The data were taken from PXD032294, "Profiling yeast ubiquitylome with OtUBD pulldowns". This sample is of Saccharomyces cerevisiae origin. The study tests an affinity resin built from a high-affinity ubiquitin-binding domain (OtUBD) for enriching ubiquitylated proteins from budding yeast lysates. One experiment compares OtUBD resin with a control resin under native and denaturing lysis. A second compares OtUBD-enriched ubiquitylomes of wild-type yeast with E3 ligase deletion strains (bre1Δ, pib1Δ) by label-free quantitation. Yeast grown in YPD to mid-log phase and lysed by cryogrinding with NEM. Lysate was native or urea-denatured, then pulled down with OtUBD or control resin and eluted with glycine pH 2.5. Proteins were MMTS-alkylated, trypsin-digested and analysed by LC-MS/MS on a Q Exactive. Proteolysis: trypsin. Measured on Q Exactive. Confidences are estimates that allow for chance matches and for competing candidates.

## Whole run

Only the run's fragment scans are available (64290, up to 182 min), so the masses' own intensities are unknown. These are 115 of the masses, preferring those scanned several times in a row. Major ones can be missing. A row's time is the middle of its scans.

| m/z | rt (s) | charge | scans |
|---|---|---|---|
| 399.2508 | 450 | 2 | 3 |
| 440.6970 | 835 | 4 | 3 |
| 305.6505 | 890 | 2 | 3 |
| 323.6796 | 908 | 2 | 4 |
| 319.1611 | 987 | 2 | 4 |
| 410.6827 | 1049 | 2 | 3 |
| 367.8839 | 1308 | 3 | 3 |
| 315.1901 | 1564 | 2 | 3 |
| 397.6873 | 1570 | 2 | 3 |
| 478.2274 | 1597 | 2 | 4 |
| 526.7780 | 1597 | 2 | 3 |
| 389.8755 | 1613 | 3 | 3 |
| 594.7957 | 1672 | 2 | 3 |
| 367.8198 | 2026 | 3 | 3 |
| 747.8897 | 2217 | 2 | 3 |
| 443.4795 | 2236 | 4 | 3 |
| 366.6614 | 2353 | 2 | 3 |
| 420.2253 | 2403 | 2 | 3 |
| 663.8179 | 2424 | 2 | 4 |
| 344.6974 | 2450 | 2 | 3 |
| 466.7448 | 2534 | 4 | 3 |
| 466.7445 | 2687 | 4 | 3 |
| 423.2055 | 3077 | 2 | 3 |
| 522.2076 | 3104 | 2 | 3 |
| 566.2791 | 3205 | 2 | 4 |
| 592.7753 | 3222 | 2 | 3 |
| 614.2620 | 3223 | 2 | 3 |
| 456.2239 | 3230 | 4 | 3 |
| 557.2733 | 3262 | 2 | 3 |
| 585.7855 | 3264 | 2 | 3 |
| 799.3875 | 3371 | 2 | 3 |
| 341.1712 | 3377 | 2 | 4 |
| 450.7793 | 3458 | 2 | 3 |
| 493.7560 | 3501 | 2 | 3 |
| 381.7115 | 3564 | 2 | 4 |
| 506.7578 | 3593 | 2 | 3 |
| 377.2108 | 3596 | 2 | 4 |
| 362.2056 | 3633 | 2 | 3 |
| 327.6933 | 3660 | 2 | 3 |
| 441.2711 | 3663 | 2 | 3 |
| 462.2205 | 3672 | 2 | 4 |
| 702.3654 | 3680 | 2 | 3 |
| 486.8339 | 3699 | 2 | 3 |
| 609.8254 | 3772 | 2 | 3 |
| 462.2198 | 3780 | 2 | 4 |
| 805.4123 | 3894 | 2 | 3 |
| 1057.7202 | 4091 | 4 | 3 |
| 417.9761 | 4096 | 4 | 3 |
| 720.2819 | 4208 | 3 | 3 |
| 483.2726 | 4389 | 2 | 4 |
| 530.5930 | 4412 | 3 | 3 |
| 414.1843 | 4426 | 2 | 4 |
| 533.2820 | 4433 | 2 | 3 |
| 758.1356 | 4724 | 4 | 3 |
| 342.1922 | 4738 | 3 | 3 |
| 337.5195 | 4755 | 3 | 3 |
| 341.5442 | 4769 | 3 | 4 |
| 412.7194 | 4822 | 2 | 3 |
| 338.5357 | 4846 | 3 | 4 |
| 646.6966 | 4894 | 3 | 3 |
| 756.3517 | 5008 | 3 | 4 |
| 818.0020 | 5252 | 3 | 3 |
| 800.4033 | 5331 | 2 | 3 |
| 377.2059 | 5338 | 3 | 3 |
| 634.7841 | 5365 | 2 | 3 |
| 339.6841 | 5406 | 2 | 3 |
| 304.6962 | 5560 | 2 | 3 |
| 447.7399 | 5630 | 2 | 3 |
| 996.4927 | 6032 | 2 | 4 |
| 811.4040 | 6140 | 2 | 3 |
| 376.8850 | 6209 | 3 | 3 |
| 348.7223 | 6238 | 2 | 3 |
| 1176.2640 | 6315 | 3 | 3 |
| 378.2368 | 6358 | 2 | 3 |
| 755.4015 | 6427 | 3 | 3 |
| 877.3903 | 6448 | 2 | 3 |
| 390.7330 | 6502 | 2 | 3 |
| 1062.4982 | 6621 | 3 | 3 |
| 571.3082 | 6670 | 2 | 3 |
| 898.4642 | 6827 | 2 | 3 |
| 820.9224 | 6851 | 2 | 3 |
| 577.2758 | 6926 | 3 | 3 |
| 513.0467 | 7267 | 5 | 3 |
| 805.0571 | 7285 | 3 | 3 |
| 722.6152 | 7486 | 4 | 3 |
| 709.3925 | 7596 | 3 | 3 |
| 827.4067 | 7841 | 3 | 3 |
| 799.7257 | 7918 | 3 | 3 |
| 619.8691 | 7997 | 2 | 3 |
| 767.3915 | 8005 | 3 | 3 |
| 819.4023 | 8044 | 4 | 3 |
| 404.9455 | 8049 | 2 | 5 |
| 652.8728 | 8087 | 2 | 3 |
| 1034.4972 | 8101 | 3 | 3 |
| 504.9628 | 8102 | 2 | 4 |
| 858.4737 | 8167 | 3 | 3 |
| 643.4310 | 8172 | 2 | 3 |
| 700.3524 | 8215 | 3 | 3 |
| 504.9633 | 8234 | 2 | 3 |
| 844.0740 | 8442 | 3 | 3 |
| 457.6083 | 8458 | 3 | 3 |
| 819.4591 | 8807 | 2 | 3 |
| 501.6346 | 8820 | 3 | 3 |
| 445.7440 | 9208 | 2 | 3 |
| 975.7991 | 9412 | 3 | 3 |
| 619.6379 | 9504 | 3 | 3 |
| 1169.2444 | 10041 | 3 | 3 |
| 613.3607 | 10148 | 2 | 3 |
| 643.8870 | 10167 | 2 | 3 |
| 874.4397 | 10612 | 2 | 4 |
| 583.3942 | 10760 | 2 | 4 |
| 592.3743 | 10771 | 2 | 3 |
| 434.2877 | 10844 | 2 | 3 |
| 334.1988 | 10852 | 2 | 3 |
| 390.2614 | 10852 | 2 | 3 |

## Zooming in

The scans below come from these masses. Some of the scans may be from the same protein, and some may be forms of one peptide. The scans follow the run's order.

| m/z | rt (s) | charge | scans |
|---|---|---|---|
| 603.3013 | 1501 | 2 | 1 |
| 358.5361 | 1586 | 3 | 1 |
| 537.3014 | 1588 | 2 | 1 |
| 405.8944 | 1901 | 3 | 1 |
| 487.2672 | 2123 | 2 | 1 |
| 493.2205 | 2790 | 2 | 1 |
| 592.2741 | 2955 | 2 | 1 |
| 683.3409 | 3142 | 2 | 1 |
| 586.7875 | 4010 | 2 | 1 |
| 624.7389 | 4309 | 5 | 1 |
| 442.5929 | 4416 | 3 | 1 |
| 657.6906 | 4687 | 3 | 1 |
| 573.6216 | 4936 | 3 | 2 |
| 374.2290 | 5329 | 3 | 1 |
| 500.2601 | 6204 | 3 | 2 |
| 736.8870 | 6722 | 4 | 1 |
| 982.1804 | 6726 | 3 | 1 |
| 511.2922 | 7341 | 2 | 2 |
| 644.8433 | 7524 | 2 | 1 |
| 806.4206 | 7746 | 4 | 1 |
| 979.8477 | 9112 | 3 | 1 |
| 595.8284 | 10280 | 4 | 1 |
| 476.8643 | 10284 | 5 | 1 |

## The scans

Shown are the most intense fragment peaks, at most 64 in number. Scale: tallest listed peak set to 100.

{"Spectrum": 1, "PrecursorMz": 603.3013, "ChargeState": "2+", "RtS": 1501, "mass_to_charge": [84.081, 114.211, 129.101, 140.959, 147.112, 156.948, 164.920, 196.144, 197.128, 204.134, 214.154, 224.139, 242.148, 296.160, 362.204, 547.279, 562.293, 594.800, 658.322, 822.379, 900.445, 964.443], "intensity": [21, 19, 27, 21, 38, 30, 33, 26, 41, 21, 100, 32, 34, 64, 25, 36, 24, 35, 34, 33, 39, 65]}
Peak assignments:
147.11	y1 +K
204.13	y2 +G
362.20	y4 +GT
547.28	y6 +GQ
822.38	y8 +M(ox)Q
964.44	y10 +AA
242.15	b2 +QL
129.10	y1-H2O
658.32	y7-NH3
900.45	y10-CH4SO
224.14	b2-H2O
296.16	b3-NH3
214.15	a2
84.08	imm. K-NH3
Best hit: QLAAM(ox)QGQGTGK, secure

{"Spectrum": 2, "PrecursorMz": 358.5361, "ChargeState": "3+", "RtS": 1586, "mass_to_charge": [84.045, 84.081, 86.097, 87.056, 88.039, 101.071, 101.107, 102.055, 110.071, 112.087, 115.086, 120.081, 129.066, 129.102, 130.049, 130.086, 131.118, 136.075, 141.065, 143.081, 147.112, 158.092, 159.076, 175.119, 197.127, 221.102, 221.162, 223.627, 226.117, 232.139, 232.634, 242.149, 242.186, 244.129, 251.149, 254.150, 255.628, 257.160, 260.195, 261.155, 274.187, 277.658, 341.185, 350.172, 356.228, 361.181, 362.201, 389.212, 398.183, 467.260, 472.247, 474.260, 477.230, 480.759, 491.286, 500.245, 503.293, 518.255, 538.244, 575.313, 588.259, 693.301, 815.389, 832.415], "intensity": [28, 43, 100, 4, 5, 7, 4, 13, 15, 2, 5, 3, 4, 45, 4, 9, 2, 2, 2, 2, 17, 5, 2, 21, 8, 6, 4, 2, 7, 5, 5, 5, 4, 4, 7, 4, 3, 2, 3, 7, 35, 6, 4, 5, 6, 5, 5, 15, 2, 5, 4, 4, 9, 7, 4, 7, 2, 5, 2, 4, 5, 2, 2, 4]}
Peak assignments:
147.11	y1 +K
261.16	y2 +N
362.20	y3 +T
477.23	y4 +D
832.42	y7 +NLQ
480.76	y8++ +K
242.19	b2 +IK
356.23	b3 +N
129.10	y1-H2O
130.09	y1-NH3
244.13	y2-NH3
588.26	y5-NH3
815.39	y7-NH3
472.25	y8-NH3++
84.05	imm. Q-NH3
84.08	imm. K-NH3
86.10	imm. L/I
87.06	imm. N
88.04	imm. D
101.07	imm. Q
101.11	imm. K
Best hit: IKNLQDTNK, secure

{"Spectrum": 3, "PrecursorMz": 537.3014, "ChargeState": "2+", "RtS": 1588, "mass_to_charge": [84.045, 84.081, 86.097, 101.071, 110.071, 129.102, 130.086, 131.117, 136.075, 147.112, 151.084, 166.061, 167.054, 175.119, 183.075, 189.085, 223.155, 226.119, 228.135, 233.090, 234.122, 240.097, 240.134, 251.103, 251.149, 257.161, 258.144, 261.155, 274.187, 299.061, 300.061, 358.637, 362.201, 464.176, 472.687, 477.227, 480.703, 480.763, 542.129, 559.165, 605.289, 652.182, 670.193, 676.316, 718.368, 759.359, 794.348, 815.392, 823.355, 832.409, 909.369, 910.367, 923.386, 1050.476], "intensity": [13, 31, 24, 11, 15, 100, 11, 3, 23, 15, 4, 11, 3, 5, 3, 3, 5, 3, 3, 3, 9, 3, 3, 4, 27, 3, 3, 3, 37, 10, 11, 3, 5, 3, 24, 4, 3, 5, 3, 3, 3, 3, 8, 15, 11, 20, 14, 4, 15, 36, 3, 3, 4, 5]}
The same neutral mass as scan 2, in a different charge state and at about the same time. The peaks in common include scan 2's y1, y2, y3, y4 and y7.
Peak assignments:
147.11	y1 +K
261.16	y2 +N
362.20	y3 +T
477.23	y4 +D
605.29	y5 +Q
718.37	y6 +L
832.41	y7 +N
129.10	y1-H2O
130.09	y1-NH3
815.39	y7-NH3
84.05	imm. Q-NH3
84.08	imm. K-NH3
86.10	imm. L/I
101.07	imm. Q
Best hit: IKNLQDTNK, secure

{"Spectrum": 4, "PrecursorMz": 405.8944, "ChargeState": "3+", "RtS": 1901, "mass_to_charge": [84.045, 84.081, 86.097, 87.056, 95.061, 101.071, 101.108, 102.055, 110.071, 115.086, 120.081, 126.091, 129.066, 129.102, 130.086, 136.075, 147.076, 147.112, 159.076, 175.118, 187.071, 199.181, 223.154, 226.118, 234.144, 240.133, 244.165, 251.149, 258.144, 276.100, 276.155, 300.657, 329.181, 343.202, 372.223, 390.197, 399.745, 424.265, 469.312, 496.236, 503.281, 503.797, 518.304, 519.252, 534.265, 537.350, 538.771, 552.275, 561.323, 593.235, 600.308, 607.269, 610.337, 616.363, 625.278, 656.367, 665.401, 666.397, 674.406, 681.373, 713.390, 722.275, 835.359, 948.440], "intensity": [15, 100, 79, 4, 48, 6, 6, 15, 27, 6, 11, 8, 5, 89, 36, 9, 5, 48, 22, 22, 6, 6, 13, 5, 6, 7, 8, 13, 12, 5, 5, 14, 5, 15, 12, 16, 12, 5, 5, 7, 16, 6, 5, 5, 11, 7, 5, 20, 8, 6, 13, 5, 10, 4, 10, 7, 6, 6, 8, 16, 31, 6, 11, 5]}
Peak assignments:
147.11	y1 +K
276.16	y2 +E
390.20	y3 +N
503.28	y4 +I
616.36	y5 +L
600.31	b5
300.66	b5++
713.39	b6 +L
129.10	y1-H2O
130.09	y1-NH3
258.14	y2-H2O
84.05	imm. E-H2O
84.08	imm. K-NH3
86.10	imm. L/I
87.06	imm. N
101.11	imm. K
102.06	imm. E
Best hit: ARKEDLINEK, secure

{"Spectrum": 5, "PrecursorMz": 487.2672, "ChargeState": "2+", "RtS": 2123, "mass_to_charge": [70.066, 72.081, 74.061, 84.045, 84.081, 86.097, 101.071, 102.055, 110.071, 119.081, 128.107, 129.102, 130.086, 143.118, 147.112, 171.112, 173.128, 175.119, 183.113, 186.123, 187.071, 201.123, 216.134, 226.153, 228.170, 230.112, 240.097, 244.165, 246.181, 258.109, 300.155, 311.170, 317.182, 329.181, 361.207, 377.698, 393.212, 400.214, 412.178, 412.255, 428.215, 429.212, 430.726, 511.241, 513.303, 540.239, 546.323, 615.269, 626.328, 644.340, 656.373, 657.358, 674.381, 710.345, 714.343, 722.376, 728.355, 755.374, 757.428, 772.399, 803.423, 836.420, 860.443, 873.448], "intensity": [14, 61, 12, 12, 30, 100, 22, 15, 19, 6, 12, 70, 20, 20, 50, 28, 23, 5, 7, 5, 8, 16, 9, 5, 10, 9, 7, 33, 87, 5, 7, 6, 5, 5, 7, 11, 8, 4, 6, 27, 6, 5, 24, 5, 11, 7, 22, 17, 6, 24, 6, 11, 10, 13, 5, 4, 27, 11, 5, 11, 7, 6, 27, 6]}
Peak assignments:
147.11	y1 +K
246.18	y2 +V
361.21	y3 +D
546.32	y5 +GK
674.38	y6 +Q
803.42	y7 +E
860.44	y8 +G
430.73	y8++
171.11	b2 +LG
300.16	b3 +E
428.22	b4 +Q
728.36	b7 +GKD
129.10	y1-H2O
130.09	y1-NH3
228.17	y2-H2O
656.37	y6-H2O
657.36	y6-NH3
329.18	y6-NH3++
393.21	y7-H2O++
710.35	b7-H2O
143.12	a2
186.12	int. GK
187.07	int. GE
230.11	int. EQ-CO
240.10	int. EQ-H2O
258.11	int. EQ
72.08	imm. V
84.05	imm. E-H2O
84.08	imm. K-NH3
86.10	imm. L/I
101.07	imm. Q
102.06	imm. E
Best hit: LGEQGKDVK, secure

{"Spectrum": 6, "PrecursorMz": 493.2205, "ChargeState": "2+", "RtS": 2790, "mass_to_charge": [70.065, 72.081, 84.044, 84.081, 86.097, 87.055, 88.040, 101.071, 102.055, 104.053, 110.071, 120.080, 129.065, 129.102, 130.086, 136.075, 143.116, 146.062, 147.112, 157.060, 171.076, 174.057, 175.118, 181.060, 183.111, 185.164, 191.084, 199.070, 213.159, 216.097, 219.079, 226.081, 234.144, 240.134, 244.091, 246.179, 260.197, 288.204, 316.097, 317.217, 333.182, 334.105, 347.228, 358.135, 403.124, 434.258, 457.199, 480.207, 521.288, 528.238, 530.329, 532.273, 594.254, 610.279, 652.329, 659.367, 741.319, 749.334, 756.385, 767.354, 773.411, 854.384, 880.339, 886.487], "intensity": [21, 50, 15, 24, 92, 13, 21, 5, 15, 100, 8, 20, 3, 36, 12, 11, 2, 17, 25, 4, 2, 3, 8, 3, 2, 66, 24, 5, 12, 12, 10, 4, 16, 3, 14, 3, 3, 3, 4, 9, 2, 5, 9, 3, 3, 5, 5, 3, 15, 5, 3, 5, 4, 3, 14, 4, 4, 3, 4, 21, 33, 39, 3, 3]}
Peak assignments:
147.11	y1 +K
260.20	y2 +L
347.23	y3 +S
434.26	y4 +S
521.29	y5 +S
652.33	y6 +M
767.35	y7 +D
854.38	y8 +S
219.08	b2 +MS
334.11	b3 +D
129.10	y1-H2O
130.09	y1-NH3
316.10	b3-H2O
191.08	a2
84.08	imm. K-NH3
86.10	imm. L/I
88.04	imm. D
104.05	imm. M
Best hit: MSDMSSSLK, secure

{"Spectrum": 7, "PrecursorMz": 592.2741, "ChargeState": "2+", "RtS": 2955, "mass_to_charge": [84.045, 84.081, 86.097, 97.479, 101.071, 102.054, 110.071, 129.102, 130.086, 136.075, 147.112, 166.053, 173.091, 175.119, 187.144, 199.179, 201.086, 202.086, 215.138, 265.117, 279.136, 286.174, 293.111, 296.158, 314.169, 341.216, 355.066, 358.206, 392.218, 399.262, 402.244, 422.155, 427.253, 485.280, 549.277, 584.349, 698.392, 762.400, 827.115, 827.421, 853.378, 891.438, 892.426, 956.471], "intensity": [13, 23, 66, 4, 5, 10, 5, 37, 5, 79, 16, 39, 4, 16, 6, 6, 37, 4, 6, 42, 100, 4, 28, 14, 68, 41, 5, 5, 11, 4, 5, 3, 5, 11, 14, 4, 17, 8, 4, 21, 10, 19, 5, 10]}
Peak assignments:
175.12	y1 +R
402.24	y3 +NI
549.28	y4 +M(ox)
762.40	y6 +NV
891.44	y7 +E
293.11	b2 +YE
422.16	b3 +E
485.28	y4-CH4SO
584.35	y5-CH4SO
698.39	y6-CH4SO
956.47	y8-CH4SO
265.12	a2
84.05	imm. E-H2O
86.10	imm. L/I
102.05	imm. E
136.08	imm. Y
Best hit: YEENVM(ox)NIR, secure

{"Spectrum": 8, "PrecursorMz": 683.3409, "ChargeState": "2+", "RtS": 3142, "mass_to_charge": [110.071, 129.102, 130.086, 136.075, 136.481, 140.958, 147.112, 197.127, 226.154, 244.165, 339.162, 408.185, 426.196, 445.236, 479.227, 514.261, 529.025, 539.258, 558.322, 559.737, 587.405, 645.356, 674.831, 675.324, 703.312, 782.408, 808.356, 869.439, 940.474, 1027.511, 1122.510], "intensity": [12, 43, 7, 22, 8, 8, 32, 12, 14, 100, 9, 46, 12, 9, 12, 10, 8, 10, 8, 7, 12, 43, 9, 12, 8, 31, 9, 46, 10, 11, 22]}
Peak assignments:
147.11	y1 +K
244.17	y2 +P
445.24	y4 +SN
558.32	y5 +L
645.36	y6 +S
782.41	y7 +H
869.44	y8 +S
940.47	y9 +A
1027.51	y10 +S
514.26	y10++
339.16	b3 +(pyro)-QIN
426.20	b4 +S
808.36	b8
1122.51	b11 +LSN
129.10	y1-H2O
130.09	y1-NH3
226.15	y2-H2O
408.19	b4-H2O
479.23	b5-H2O
703.31	b7-H2O
197.13	a2
674.83	precursor-NH3++
110.07	imm. H
Best hit: (pyro)-QINSASHSLSNPK, secure

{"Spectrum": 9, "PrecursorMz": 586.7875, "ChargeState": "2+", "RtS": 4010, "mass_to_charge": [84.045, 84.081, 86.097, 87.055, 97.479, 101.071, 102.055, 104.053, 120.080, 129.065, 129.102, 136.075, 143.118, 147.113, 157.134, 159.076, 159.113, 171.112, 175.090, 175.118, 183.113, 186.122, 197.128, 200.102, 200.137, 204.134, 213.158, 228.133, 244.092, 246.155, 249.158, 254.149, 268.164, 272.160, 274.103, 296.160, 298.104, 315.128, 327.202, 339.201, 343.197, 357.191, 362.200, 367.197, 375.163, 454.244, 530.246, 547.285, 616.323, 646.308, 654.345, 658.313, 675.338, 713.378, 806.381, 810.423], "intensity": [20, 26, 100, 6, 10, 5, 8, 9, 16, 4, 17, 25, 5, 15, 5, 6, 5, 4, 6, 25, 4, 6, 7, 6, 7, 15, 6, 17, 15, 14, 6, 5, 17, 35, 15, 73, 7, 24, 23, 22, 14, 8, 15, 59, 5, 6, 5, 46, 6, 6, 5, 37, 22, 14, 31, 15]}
Relative to scan 1, the neutral mass is about 33.03 Da lighter. Recurring here: that scan's y1, y2, y4 and y6.
Peak assignments:
147.11	y1 +K
204.13	y2 +G
362.20	y4 +GT
547.29	y6 +GQ
675.34	y7 +Q
806.38	y8 +M
296.16	b3 +(pyro)-QLA
367.20	b4 +A
129.10	y1-H2O
186.12	y2-H2O
658.31	y7-NH3
84.05	a1
197.13	a2
268.16	a3
339.20	a4
159.08	int. GT
84.08	imm. K-NH3
86.10	imm. L/I
101.07	imm. Q
104.05	imm. M
Best hit: (pyro)-QLAAMQGQGTGK, secure

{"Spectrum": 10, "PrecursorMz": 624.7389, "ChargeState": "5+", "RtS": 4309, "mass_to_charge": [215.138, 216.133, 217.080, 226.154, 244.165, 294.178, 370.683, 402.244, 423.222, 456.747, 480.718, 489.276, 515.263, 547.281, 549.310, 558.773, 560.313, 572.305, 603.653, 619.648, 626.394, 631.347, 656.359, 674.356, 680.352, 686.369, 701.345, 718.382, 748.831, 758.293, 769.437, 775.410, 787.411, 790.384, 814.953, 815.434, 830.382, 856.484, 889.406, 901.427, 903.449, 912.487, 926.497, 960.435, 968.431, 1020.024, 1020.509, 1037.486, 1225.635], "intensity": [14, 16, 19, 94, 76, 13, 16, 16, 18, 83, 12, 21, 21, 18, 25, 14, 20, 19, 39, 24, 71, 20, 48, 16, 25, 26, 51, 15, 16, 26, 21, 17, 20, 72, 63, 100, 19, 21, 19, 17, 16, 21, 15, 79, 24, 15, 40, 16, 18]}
Peak assignments:
244.17	y2 +PK
572.31	y5 +AEQ
701.35	y6 +E
830.38	y7 +E
901.43	y8 +A
515.26	y9++ +K
1225.64	y11 +PV
1020.02	y18++
680.35	y18+++
216.13	b2 +KS
656.36	b6
769.44	b7 +I
856.48	b8 +S
226.15	y2-H2O
Best hit: KSEPTIISPKPFSKPQEPVKAEEAEQPK, probable
Probable second peptide in the scan: RLEM(ox)LQQNSAHFLNR/3 at m/z 624.99, with y3 402.24, y4 549.31, y5 686.37, b6 787.41

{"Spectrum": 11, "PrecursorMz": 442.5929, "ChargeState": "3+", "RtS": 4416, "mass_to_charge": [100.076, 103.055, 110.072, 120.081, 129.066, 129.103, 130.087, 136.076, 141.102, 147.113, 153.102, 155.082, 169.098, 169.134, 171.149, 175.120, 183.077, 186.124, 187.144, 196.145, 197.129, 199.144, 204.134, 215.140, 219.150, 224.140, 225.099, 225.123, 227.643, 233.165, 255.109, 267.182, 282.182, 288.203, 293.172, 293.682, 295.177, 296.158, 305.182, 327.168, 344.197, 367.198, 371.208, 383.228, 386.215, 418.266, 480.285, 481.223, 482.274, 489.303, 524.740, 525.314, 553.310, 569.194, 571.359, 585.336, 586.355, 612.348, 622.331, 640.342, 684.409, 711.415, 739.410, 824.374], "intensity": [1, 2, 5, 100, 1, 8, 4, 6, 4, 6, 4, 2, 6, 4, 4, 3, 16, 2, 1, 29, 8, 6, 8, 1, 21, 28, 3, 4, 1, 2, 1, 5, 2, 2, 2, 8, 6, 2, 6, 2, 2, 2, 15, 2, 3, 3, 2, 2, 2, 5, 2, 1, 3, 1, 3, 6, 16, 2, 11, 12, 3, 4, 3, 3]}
Peak assignments:
147.11	y1 +K
204.13	y2 +G
305.18	y3 +T
418.27	y4 +I
489.30	y5 +A
586.36	y6 +P
293.68	y6++
482.27	b4
553.31	b5 +A
640.34	b6 +S
739.41	b7 +V
129.10	y1-H2O
130.09	y1-NH3
186.12	y2-H2O
255.11	b2-NH3
622.33	b6-H2O
525.31	a5
612.35	a6
711.42	a7
282.18	int. PIA
383.23	int. PAIT
Best hit: DRPIASVPAITGK as its M+1 isotope, secure

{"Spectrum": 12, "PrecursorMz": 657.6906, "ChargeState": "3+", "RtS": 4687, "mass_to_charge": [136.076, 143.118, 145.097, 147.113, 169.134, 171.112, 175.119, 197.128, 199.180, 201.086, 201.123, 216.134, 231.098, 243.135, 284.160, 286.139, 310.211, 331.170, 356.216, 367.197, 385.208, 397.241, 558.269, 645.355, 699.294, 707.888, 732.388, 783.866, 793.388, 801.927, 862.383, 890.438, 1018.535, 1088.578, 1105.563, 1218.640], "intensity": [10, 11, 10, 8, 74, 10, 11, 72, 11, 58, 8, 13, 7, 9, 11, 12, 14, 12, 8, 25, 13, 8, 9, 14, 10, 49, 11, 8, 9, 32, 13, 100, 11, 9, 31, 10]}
Peak assignments:
175.12	y1 +R
793.39	y7
890.44	y8 +P
1018.54	y9 +K
1105.56	y10 +S
1218.64	y11 +I
707.89	y13++ +PV
801.93	y15++ +ST
145.10	a2
284.16	int. PVS
286.14	int. STP
310.21	int. PVI
385.21	int. TPVS
397.24	int. PVIS
Best hit: ATPVSTPVISKPSMTTTPR, probable

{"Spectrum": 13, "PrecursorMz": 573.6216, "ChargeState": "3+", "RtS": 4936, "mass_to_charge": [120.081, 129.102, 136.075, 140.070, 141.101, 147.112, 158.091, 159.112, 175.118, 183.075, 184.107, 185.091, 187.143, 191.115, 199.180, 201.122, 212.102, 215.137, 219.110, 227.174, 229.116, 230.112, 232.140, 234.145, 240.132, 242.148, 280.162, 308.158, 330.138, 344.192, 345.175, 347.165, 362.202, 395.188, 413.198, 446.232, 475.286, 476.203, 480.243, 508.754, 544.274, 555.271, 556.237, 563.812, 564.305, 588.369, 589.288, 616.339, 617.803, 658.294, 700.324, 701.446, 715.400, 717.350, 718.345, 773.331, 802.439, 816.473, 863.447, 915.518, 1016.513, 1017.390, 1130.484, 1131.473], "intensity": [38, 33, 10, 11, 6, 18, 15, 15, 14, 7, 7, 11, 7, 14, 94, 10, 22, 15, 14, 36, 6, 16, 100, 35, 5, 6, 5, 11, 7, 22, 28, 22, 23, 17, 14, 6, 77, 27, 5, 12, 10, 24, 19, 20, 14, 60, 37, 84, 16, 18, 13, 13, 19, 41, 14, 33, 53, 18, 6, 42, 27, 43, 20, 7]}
Peak assignments: no assignments
Best hit: no peptide assigned
A peptide near this m/z would explain some peaks: KELGDDDEDLLIQSK/3 at m/z 573.29, with y1 147.11, y2 234.15, y3 362.20, y4 475.29, y5 588.37, b7 773.33, b10 1130.48

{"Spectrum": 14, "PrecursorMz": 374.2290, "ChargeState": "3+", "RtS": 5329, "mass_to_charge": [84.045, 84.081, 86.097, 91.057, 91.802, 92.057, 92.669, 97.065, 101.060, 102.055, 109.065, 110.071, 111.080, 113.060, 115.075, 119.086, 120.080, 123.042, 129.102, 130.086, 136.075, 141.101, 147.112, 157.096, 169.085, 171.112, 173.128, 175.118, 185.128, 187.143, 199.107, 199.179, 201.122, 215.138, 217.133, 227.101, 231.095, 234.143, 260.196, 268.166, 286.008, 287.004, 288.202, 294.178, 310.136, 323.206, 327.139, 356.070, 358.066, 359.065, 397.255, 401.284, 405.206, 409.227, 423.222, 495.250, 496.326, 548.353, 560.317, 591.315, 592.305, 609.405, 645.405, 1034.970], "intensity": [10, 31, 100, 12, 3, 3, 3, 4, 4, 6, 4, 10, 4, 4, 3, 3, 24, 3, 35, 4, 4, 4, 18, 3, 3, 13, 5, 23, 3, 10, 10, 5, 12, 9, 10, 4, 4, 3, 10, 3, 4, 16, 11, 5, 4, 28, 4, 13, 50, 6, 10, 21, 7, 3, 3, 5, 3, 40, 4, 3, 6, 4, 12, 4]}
Peak assignments: no assignments
Best hit: unassigned

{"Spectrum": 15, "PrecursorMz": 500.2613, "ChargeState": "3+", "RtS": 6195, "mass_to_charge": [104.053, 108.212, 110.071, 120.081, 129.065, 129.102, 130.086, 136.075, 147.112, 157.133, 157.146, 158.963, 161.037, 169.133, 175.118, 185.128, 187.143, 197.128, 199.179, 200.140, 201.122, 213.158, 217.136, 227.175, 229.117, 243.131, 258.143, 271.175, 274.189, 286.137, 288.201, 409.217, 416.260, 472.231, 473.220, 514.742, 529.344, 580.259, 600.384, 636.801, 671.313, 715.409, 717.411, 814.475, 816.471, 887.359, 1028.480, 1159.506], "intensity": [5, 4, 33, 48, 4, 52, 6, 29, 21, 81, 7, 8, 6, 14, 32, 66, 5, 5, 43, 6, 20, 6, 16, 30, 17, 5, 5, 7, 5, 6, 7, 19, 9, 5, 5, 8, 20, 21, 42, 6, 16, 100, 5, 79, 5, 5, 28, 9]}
Peak assignments:
175.12	y1 +R
409.22	y3 +YA
671.31	y5 +FD
1028.48	y9
514.74	y9++
1159.51	y10 +M
580.26	y10++
636.80	y11++ +I
227.18	b2 +IL
199.18	a2
104.05	imm. M
120.08	imm. F
136.08	imm. Y
Best hit: ILIMGGDKFDYAR, secure
Probable second peptide in the scan: ALVDAIQLR/2 at m/z 499.80, with b2 185.13, y2 288.20, y3 416.26, y4 529.34, y5 600.38, y6 715.41, y7 814.48

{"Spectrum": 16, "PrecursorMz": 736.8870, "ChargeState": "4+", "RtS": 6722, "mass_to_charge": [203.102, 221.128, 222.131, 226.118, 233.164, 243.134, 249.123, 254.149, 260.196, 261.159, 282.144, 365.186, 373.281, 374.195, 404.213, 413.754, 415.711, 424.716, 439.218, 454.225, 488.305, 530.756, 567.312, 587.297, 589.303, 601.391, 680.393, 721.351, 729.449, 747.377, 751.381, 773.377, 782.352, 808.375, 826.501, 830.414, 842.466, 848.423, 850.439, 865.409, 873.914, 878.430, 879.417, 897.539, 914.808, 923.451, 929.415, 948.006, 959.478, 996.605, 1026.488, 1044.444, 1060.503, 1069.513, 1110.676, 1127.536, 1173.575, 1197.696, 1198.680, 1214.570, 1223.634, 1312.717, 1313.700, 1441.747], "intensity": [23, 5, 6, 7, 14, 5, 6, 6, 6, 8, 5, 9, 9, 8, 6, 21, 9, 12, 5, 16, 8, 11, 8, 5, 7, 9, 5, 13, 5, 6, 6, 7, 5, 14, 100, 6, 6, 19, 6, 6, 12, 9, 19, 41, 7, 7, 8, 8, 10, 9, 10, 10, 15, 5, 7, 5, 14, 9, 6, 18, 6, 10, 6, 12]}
Peak assignments:
260.20	y2 +LK
373.28	y3 +L
488.31	y4 +D
601.39	y5 +L
729.45	y6 +Q
826.50	y7 +P
413.75	y7++
897.54	y8 +A
996.61	y9 +V
1312.72	y12 +DSN
1441.75	y13 +E
948.01	y17++
914.81	y26+++
203.10	b2 +TT
878.43	b9
282.14	b3-H2O
850.44	a9
226.12	int. PQ
454.23	int. PQLD
567.31	int. PQLDL
680.39	int. PQLDLL
Best hit: TTPPASVHSATPDIKEDSNVAPQLDLLK, secure

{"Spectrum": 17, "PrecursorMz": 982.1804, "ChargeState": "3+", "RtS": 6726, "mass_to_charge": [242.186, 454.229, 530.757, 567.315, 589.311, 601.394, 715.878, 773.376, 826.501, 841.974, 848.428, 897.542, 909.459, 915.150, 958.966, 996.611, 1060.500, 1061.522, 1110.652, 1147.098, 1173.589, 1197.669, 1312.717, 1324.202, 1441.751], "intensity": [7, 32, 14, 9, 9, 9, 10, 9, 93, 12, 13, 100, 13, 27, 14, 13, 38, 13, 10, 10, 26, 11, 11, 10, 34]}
Same neutral mass as scan 16, at another charge and at about the same time. Shared peaks include scan 16's y5, y7, y8, y9, y12 and y13.
Peak assignments:
601.39	y5
826.50	y7 +PQ
897.54	y8 +A
996.61	y9 +V
1110.65	y10 +N
1197.67	y11 +S
1312.72	y12 +D
1441.75	y13 +E
841.97	y15++ +IK
242.19	y2-H2O
454.23	int. PQLD
567.32	int. PQLDL
589.31	int. PPASVH
Best hit: TTPPASVHSATPDIKEDSNVAPQLDLLK, probable

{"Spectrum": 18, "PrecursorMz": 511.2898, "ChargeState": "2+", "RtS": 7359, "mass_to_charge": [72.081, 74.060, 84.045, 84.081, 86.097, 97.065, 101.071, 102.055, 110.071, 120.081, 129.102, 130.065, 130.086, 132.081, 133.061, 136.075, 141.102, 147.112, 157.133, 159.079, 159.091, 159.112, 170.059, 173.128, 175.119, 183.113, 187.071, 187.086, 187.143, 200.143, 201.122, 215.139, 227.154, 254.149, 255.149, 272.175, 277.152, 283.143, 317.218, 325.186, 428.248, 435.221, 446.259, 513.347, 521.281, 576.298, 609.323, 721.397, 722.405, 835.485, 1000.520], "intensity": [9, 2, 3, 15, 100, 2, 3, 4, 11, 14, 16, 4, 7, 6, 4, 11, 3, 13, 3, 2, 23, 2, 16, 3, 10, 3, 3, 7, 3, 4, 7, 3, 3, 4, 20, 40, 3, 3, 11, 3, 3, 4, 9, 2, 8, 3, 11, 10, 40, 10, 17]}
Peak assignments:
147.11	y1 +K
317.22	y3 +GL
446.26	y4 +E
609.32	y5 +Y
722.41	y6 +L
835.49	y7 +I
129.10	y1-H2O
130.09	y1-NH3
428.25	y4-H2O
272.18	a2
187.07	int. EG
277.15	int. LY
84.05	imm. E-H2O
84.08	imm. K-NH3
86.10	imm. L/I
102.06	imm. E
136.08	imm. Y
159.09	imm. W
Best hit: WILYEGLK, secure

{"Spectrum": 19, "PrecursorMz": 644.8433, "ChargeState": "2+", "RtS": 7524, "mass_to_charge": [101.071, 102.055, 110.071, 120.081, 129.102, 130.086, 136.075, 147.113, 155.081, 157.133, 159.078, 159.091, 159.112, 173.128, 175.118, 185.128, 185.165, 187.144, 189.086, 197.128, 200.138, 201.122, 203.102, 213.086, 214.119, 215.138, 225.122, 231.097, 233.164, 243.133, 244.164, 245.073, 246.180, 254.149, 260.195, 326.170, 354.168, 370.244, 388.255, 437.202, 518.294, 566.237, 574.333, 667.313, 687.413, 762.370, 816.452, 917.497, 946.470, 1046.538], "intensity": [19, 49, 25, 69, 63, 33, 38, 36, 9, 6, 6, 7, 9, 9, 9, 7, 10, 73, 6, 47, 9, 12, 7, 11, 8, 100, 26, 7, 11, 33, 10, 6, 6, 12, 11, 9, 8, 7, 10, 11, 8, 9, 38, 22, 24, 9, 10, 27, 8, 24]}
Peak assignments:
147.11	y1 +K
260.20	y2 +L
388.26	y3 +Q
574.33	y4 +W
687.41	y5 +L
816.45	y6 +E
917.50	y7 +T
1046.54	y8 +E
243.13	b2 +EL
129.10	y1-H2O
130.09	y1-NH3
370.24	y3-H2O
225.12	b2-H2O
354.17	b3-H2O
102.06	a1
215.14	a2
203.10	int. ET-CO
213.09	int. ET-H2O
231.10	int. ET
101.07	imm. Q
159.09	imm. W
Best hit: ELETELWQLK, secure

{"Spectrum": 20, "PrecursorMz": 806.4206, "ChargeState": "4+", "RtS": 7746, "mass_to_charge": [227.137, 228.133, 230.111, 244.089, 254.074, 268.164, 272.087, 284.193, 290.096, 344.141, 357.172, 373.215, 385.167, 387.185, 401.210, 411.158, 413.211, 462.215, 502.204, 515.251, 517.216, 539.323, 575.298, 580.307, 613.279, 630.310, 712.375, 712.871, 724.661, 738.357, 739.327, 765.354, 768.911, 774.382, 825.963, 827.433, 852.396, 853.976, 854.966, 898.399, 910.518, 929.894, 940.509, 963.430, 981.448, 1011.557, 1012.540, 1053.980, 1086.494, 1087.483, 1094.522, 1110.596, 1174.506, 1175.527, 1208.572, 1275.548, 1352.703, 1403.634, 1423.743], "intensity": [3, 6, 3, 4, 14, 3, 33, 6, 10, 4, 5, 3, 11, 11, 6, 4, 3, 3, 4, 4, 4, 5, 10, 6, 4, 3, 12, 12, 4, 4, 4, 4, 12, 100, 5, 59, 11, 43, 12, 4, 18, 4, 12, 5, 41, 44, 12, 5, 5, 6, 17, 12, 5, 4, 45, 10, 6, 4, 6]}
Peak assignments:
401.21	y3 +PER
515.25	y4 +N
827.43	y7 +PSK
940.51	y8 +L
1011.56	y9 +A
1110.60	y10 +V
1352.70	y12 +NQ
1423.74	y13 +A
712.38	y13++
768.91	y14++ +I
853.98	y16++ +GI
910.52	y17++ +I
387.19	b4
502.20	b5 +D
1087.48	b10
1174.51	b11 +S
1275.55	b12 +T
1403.63	b13 +Q
357.17	y6-NH3++
284.19	int. IGI
344.14	int. LDD
413.21	int. ANQV
712.87	y13++ M+1
Best hit: SALDDLDKNDSTQIGIIANQVALPSKNPER, probable

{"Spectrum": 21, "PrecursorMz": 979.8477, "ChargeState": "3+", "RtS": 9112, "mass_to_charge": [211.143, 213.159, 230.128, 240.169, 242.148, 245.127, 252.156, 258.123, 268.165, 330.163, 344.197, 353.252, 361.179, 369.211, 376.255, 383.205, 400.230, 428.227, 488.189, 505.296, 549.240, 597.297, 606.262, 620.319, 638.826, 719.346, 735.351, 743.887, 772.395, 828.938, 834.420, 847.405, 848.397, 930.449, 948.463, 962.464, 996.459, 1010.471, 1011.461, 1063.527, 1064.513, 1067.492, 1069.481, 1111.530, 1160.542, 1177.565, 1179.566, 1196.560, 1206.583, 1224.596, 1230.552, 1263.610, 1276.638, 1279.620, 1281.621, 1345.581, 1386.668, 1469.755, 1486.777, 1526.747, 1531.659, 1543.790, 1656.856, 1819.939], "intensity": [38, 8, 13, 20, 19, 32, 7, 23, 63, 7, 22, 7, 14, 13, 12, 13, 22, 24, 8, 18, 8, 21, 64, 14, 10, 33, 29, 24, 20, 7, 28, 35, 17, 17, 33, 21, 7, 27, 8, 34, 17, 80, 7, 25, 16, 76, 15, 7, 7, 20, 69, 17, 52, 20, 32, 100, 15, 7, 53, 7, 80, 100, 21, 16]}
Peak assignments:
376.26	y3 +TKK
505.30	y4 +E
620.32	y5 +D
735.35	y6 +D
834.42	y7 +V
962.46	y8 +Q
1063.53	y9 +T
1177.57	y10 +N
1276.64	y11 +V
638.83	y11++
1486.78	y13 +PI
743.89	y13++
1543.79	y14 +G
772.40	y14++
1656.86	y15 +L
828.94	y15++
1819.94	y16 +Y
268.17	b3 +GLP
1281.62	b12
1160.54	y10-NH3
1469.76	y13-NH3
1526.75	y14-NH3
1263.61	b12-H2O
240.17	a3
211.14	int. LP
213.16	int. IV
330.16	int. SLE
369.21	int. PIGT
Best hit: GLPIGTSYSLEYLGPIVNTQVDDETKK, probable

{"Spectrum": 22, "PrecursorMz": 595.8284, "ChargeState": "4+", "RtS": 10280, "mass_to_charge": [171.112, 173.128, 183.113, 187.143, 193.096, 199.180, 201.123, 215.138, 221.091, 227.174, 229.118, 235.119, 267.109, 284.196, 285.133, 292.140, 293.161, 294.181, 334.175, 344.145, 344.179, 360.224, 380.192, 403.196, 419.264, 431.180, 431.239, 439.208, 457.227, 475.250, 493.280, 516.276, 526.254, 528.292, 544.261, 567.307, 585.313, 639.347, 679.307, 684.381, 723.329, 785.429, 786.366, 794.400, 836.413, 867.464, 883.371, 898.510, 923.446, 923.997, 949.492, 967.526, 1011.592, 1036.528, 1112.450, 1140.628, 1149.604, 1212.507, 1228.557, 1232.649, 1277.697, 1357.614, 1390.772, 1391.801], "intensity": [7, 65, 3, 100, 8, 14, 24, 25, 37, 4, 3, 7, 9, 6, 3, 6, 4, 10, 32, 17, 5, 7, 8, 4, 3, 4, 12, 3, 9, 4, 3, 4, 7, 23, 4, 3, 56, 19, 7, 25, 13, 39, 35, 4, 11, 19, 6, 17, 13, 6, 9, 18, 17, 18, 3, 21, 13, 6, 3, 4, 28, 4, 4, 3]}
Peak assignments:
294.18	y2 +FK
431.24	y3 +H
528.29	y4 +P
585.31	y5 +G
293.16	y5++
684.38	y6 +V
785.43	y7 +T
898.51	y8 +I
1011.59	y9 +I
1277.70	y11 +HE
639.35	y11++
1390.77	y12 +I
867.46	y15++ +DDL
924.00	y16++ +I
967.53	y17++ +S
221.09	b2 +YG
334.18	b3 +I
516.28	b5-H2O
193.10	a2
171.11	int. GI
173.13	int. LS-CO
183.11	int. LS-H2O
187.14	int. IT-CO
199.18	int. IL-CO
201.12	int. LS
215.14	int. IT
227.17	int. IL
229.12	int. ID
235.12	int. PH
267.11	int. HE
284.20	int. GIL
285.13	int. HF
292.14	int. GPH
344.15	int. IDD
380.19	int. IHE
439.21	int. GPHF
457.23	int. IDDL
Best hit: YGILSIDDLIHEIITVGPHFK, secure

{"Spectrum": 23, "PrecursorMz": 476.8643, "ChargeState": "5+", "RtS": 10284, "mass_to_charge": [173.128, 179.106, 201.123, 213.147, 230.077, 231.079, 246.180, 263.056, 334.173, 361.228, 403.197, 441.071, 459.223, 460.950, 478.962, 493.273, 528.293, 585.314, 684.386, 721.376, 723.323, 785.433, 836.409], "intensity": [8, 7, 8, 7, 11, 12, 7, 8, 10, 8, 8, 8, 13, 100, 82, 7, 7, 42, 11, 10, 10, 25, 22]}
The same neutral mass as scan 22, in a different charge state and at about the same time. The peaks in common include that scan's b3, y4, y5, y6 and y7.
Peak assignments:
528.29	y4
585.31	y5 +G
684.39	y6 +V
785.43	y7 +T
334.17	b3 +YGI
493.27	int. LIHE
Best hit: YGILSIDDLIHEIITVGPHFK, probable

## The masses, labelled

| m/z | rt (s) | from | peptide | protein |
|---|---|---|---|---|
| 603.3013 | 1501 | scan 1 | QLAAM(ox)QGQGTGK | GET2 |
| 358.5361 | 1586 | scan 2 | IKNLQDTNK | GET2 |
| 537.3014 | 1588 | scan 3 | IKNLQDTNK | GET2 |
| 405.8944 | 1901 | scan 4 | ARKEDLINEK | CNA1 |
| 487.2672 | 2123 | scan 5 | LGEQGKDVK | CDC19 |
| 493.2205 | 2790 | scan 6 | MSDMSSSLK | SEC22 |
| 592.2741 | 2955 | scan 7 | YEENVM(ox)NIR | CNA1 |
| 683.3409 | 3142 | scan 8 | (pyro)-QINSASHSLSNPK | STE20 |
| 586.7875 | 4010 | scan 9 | (pyro)-QLAAMQGQGTGK | GET2 |
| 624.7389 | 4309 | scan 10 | KSEPTIISPKPFSKPQEPVKAEEAEQPK | ABP1 |
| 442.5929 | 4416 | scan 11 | DRPIASVPAITGK as its M+1 isotope | CNA1 |
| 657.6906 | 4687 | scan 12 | ATPVSTPVISKPSMTTTPR | STE20 |
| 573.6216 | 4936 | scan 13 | no label | - |
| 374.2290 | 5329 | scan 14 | no label | - |
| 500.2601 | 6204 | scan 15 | ILIMGGDKFDYAR | KEL1 |
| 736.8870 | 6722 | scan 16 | TTPPASVHSATPDIKEDSNVAPQLDLLK | GET2 |
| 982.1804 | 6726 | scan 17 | TTPPASVHSATPDIKEDSNVAPQLDLLK | GET2 |
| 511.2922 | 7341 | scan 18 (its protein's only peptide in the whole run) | WILYEGLK | LPP1 (rests on one peptide) |
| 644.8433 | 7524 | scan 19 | ELETELWQLK | KEL1 |
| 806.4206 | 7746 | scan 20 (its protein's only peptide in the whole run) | SALDDLDKNDSTQIGIIANQVALPSKNPER | RRN3 (rests on one peptide) |
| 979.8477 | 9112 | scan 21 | GLPIGTSYSLEYLGPIVNTQVDDETKK | YDC1 |
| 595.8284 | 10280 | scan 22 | YGILSIDDLIHEIITVGPHFK | RPL7A (or a close relative) |
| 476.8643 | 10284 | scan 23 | YGILSIDDLIHEIITVGPHFK | RPL7A (or a close relative) |

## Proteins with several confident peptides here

- Scans 1, 2, 3, 9, 16 and 17: 3 peptides of Golgi to ER traffic protein 2 (GET2, P40056). These scans cover residues 55-94 and 225-233 of its 285 residues.
- Scans 4, 7 and 11: 3 peptides of Serine/threonine-protein phosphatase 2B catalytic subunit A1 (CNA1, P23287). These scans cover residues 43-55, 360-368 and 515-524 of its 553 residues.
- Scans 8 and 12: 2 peptides of Serine/threonine-protein kinase STE20 (STE20, Q03497). These scans cover residues 202-233 of its 939 residues.
- Scans 15 and 19: 2 peptides of Kelch repeat-containing protein 1 (KEL1, P38853). These scans cover residues 412-424 and 807-816 of its 1164 residues.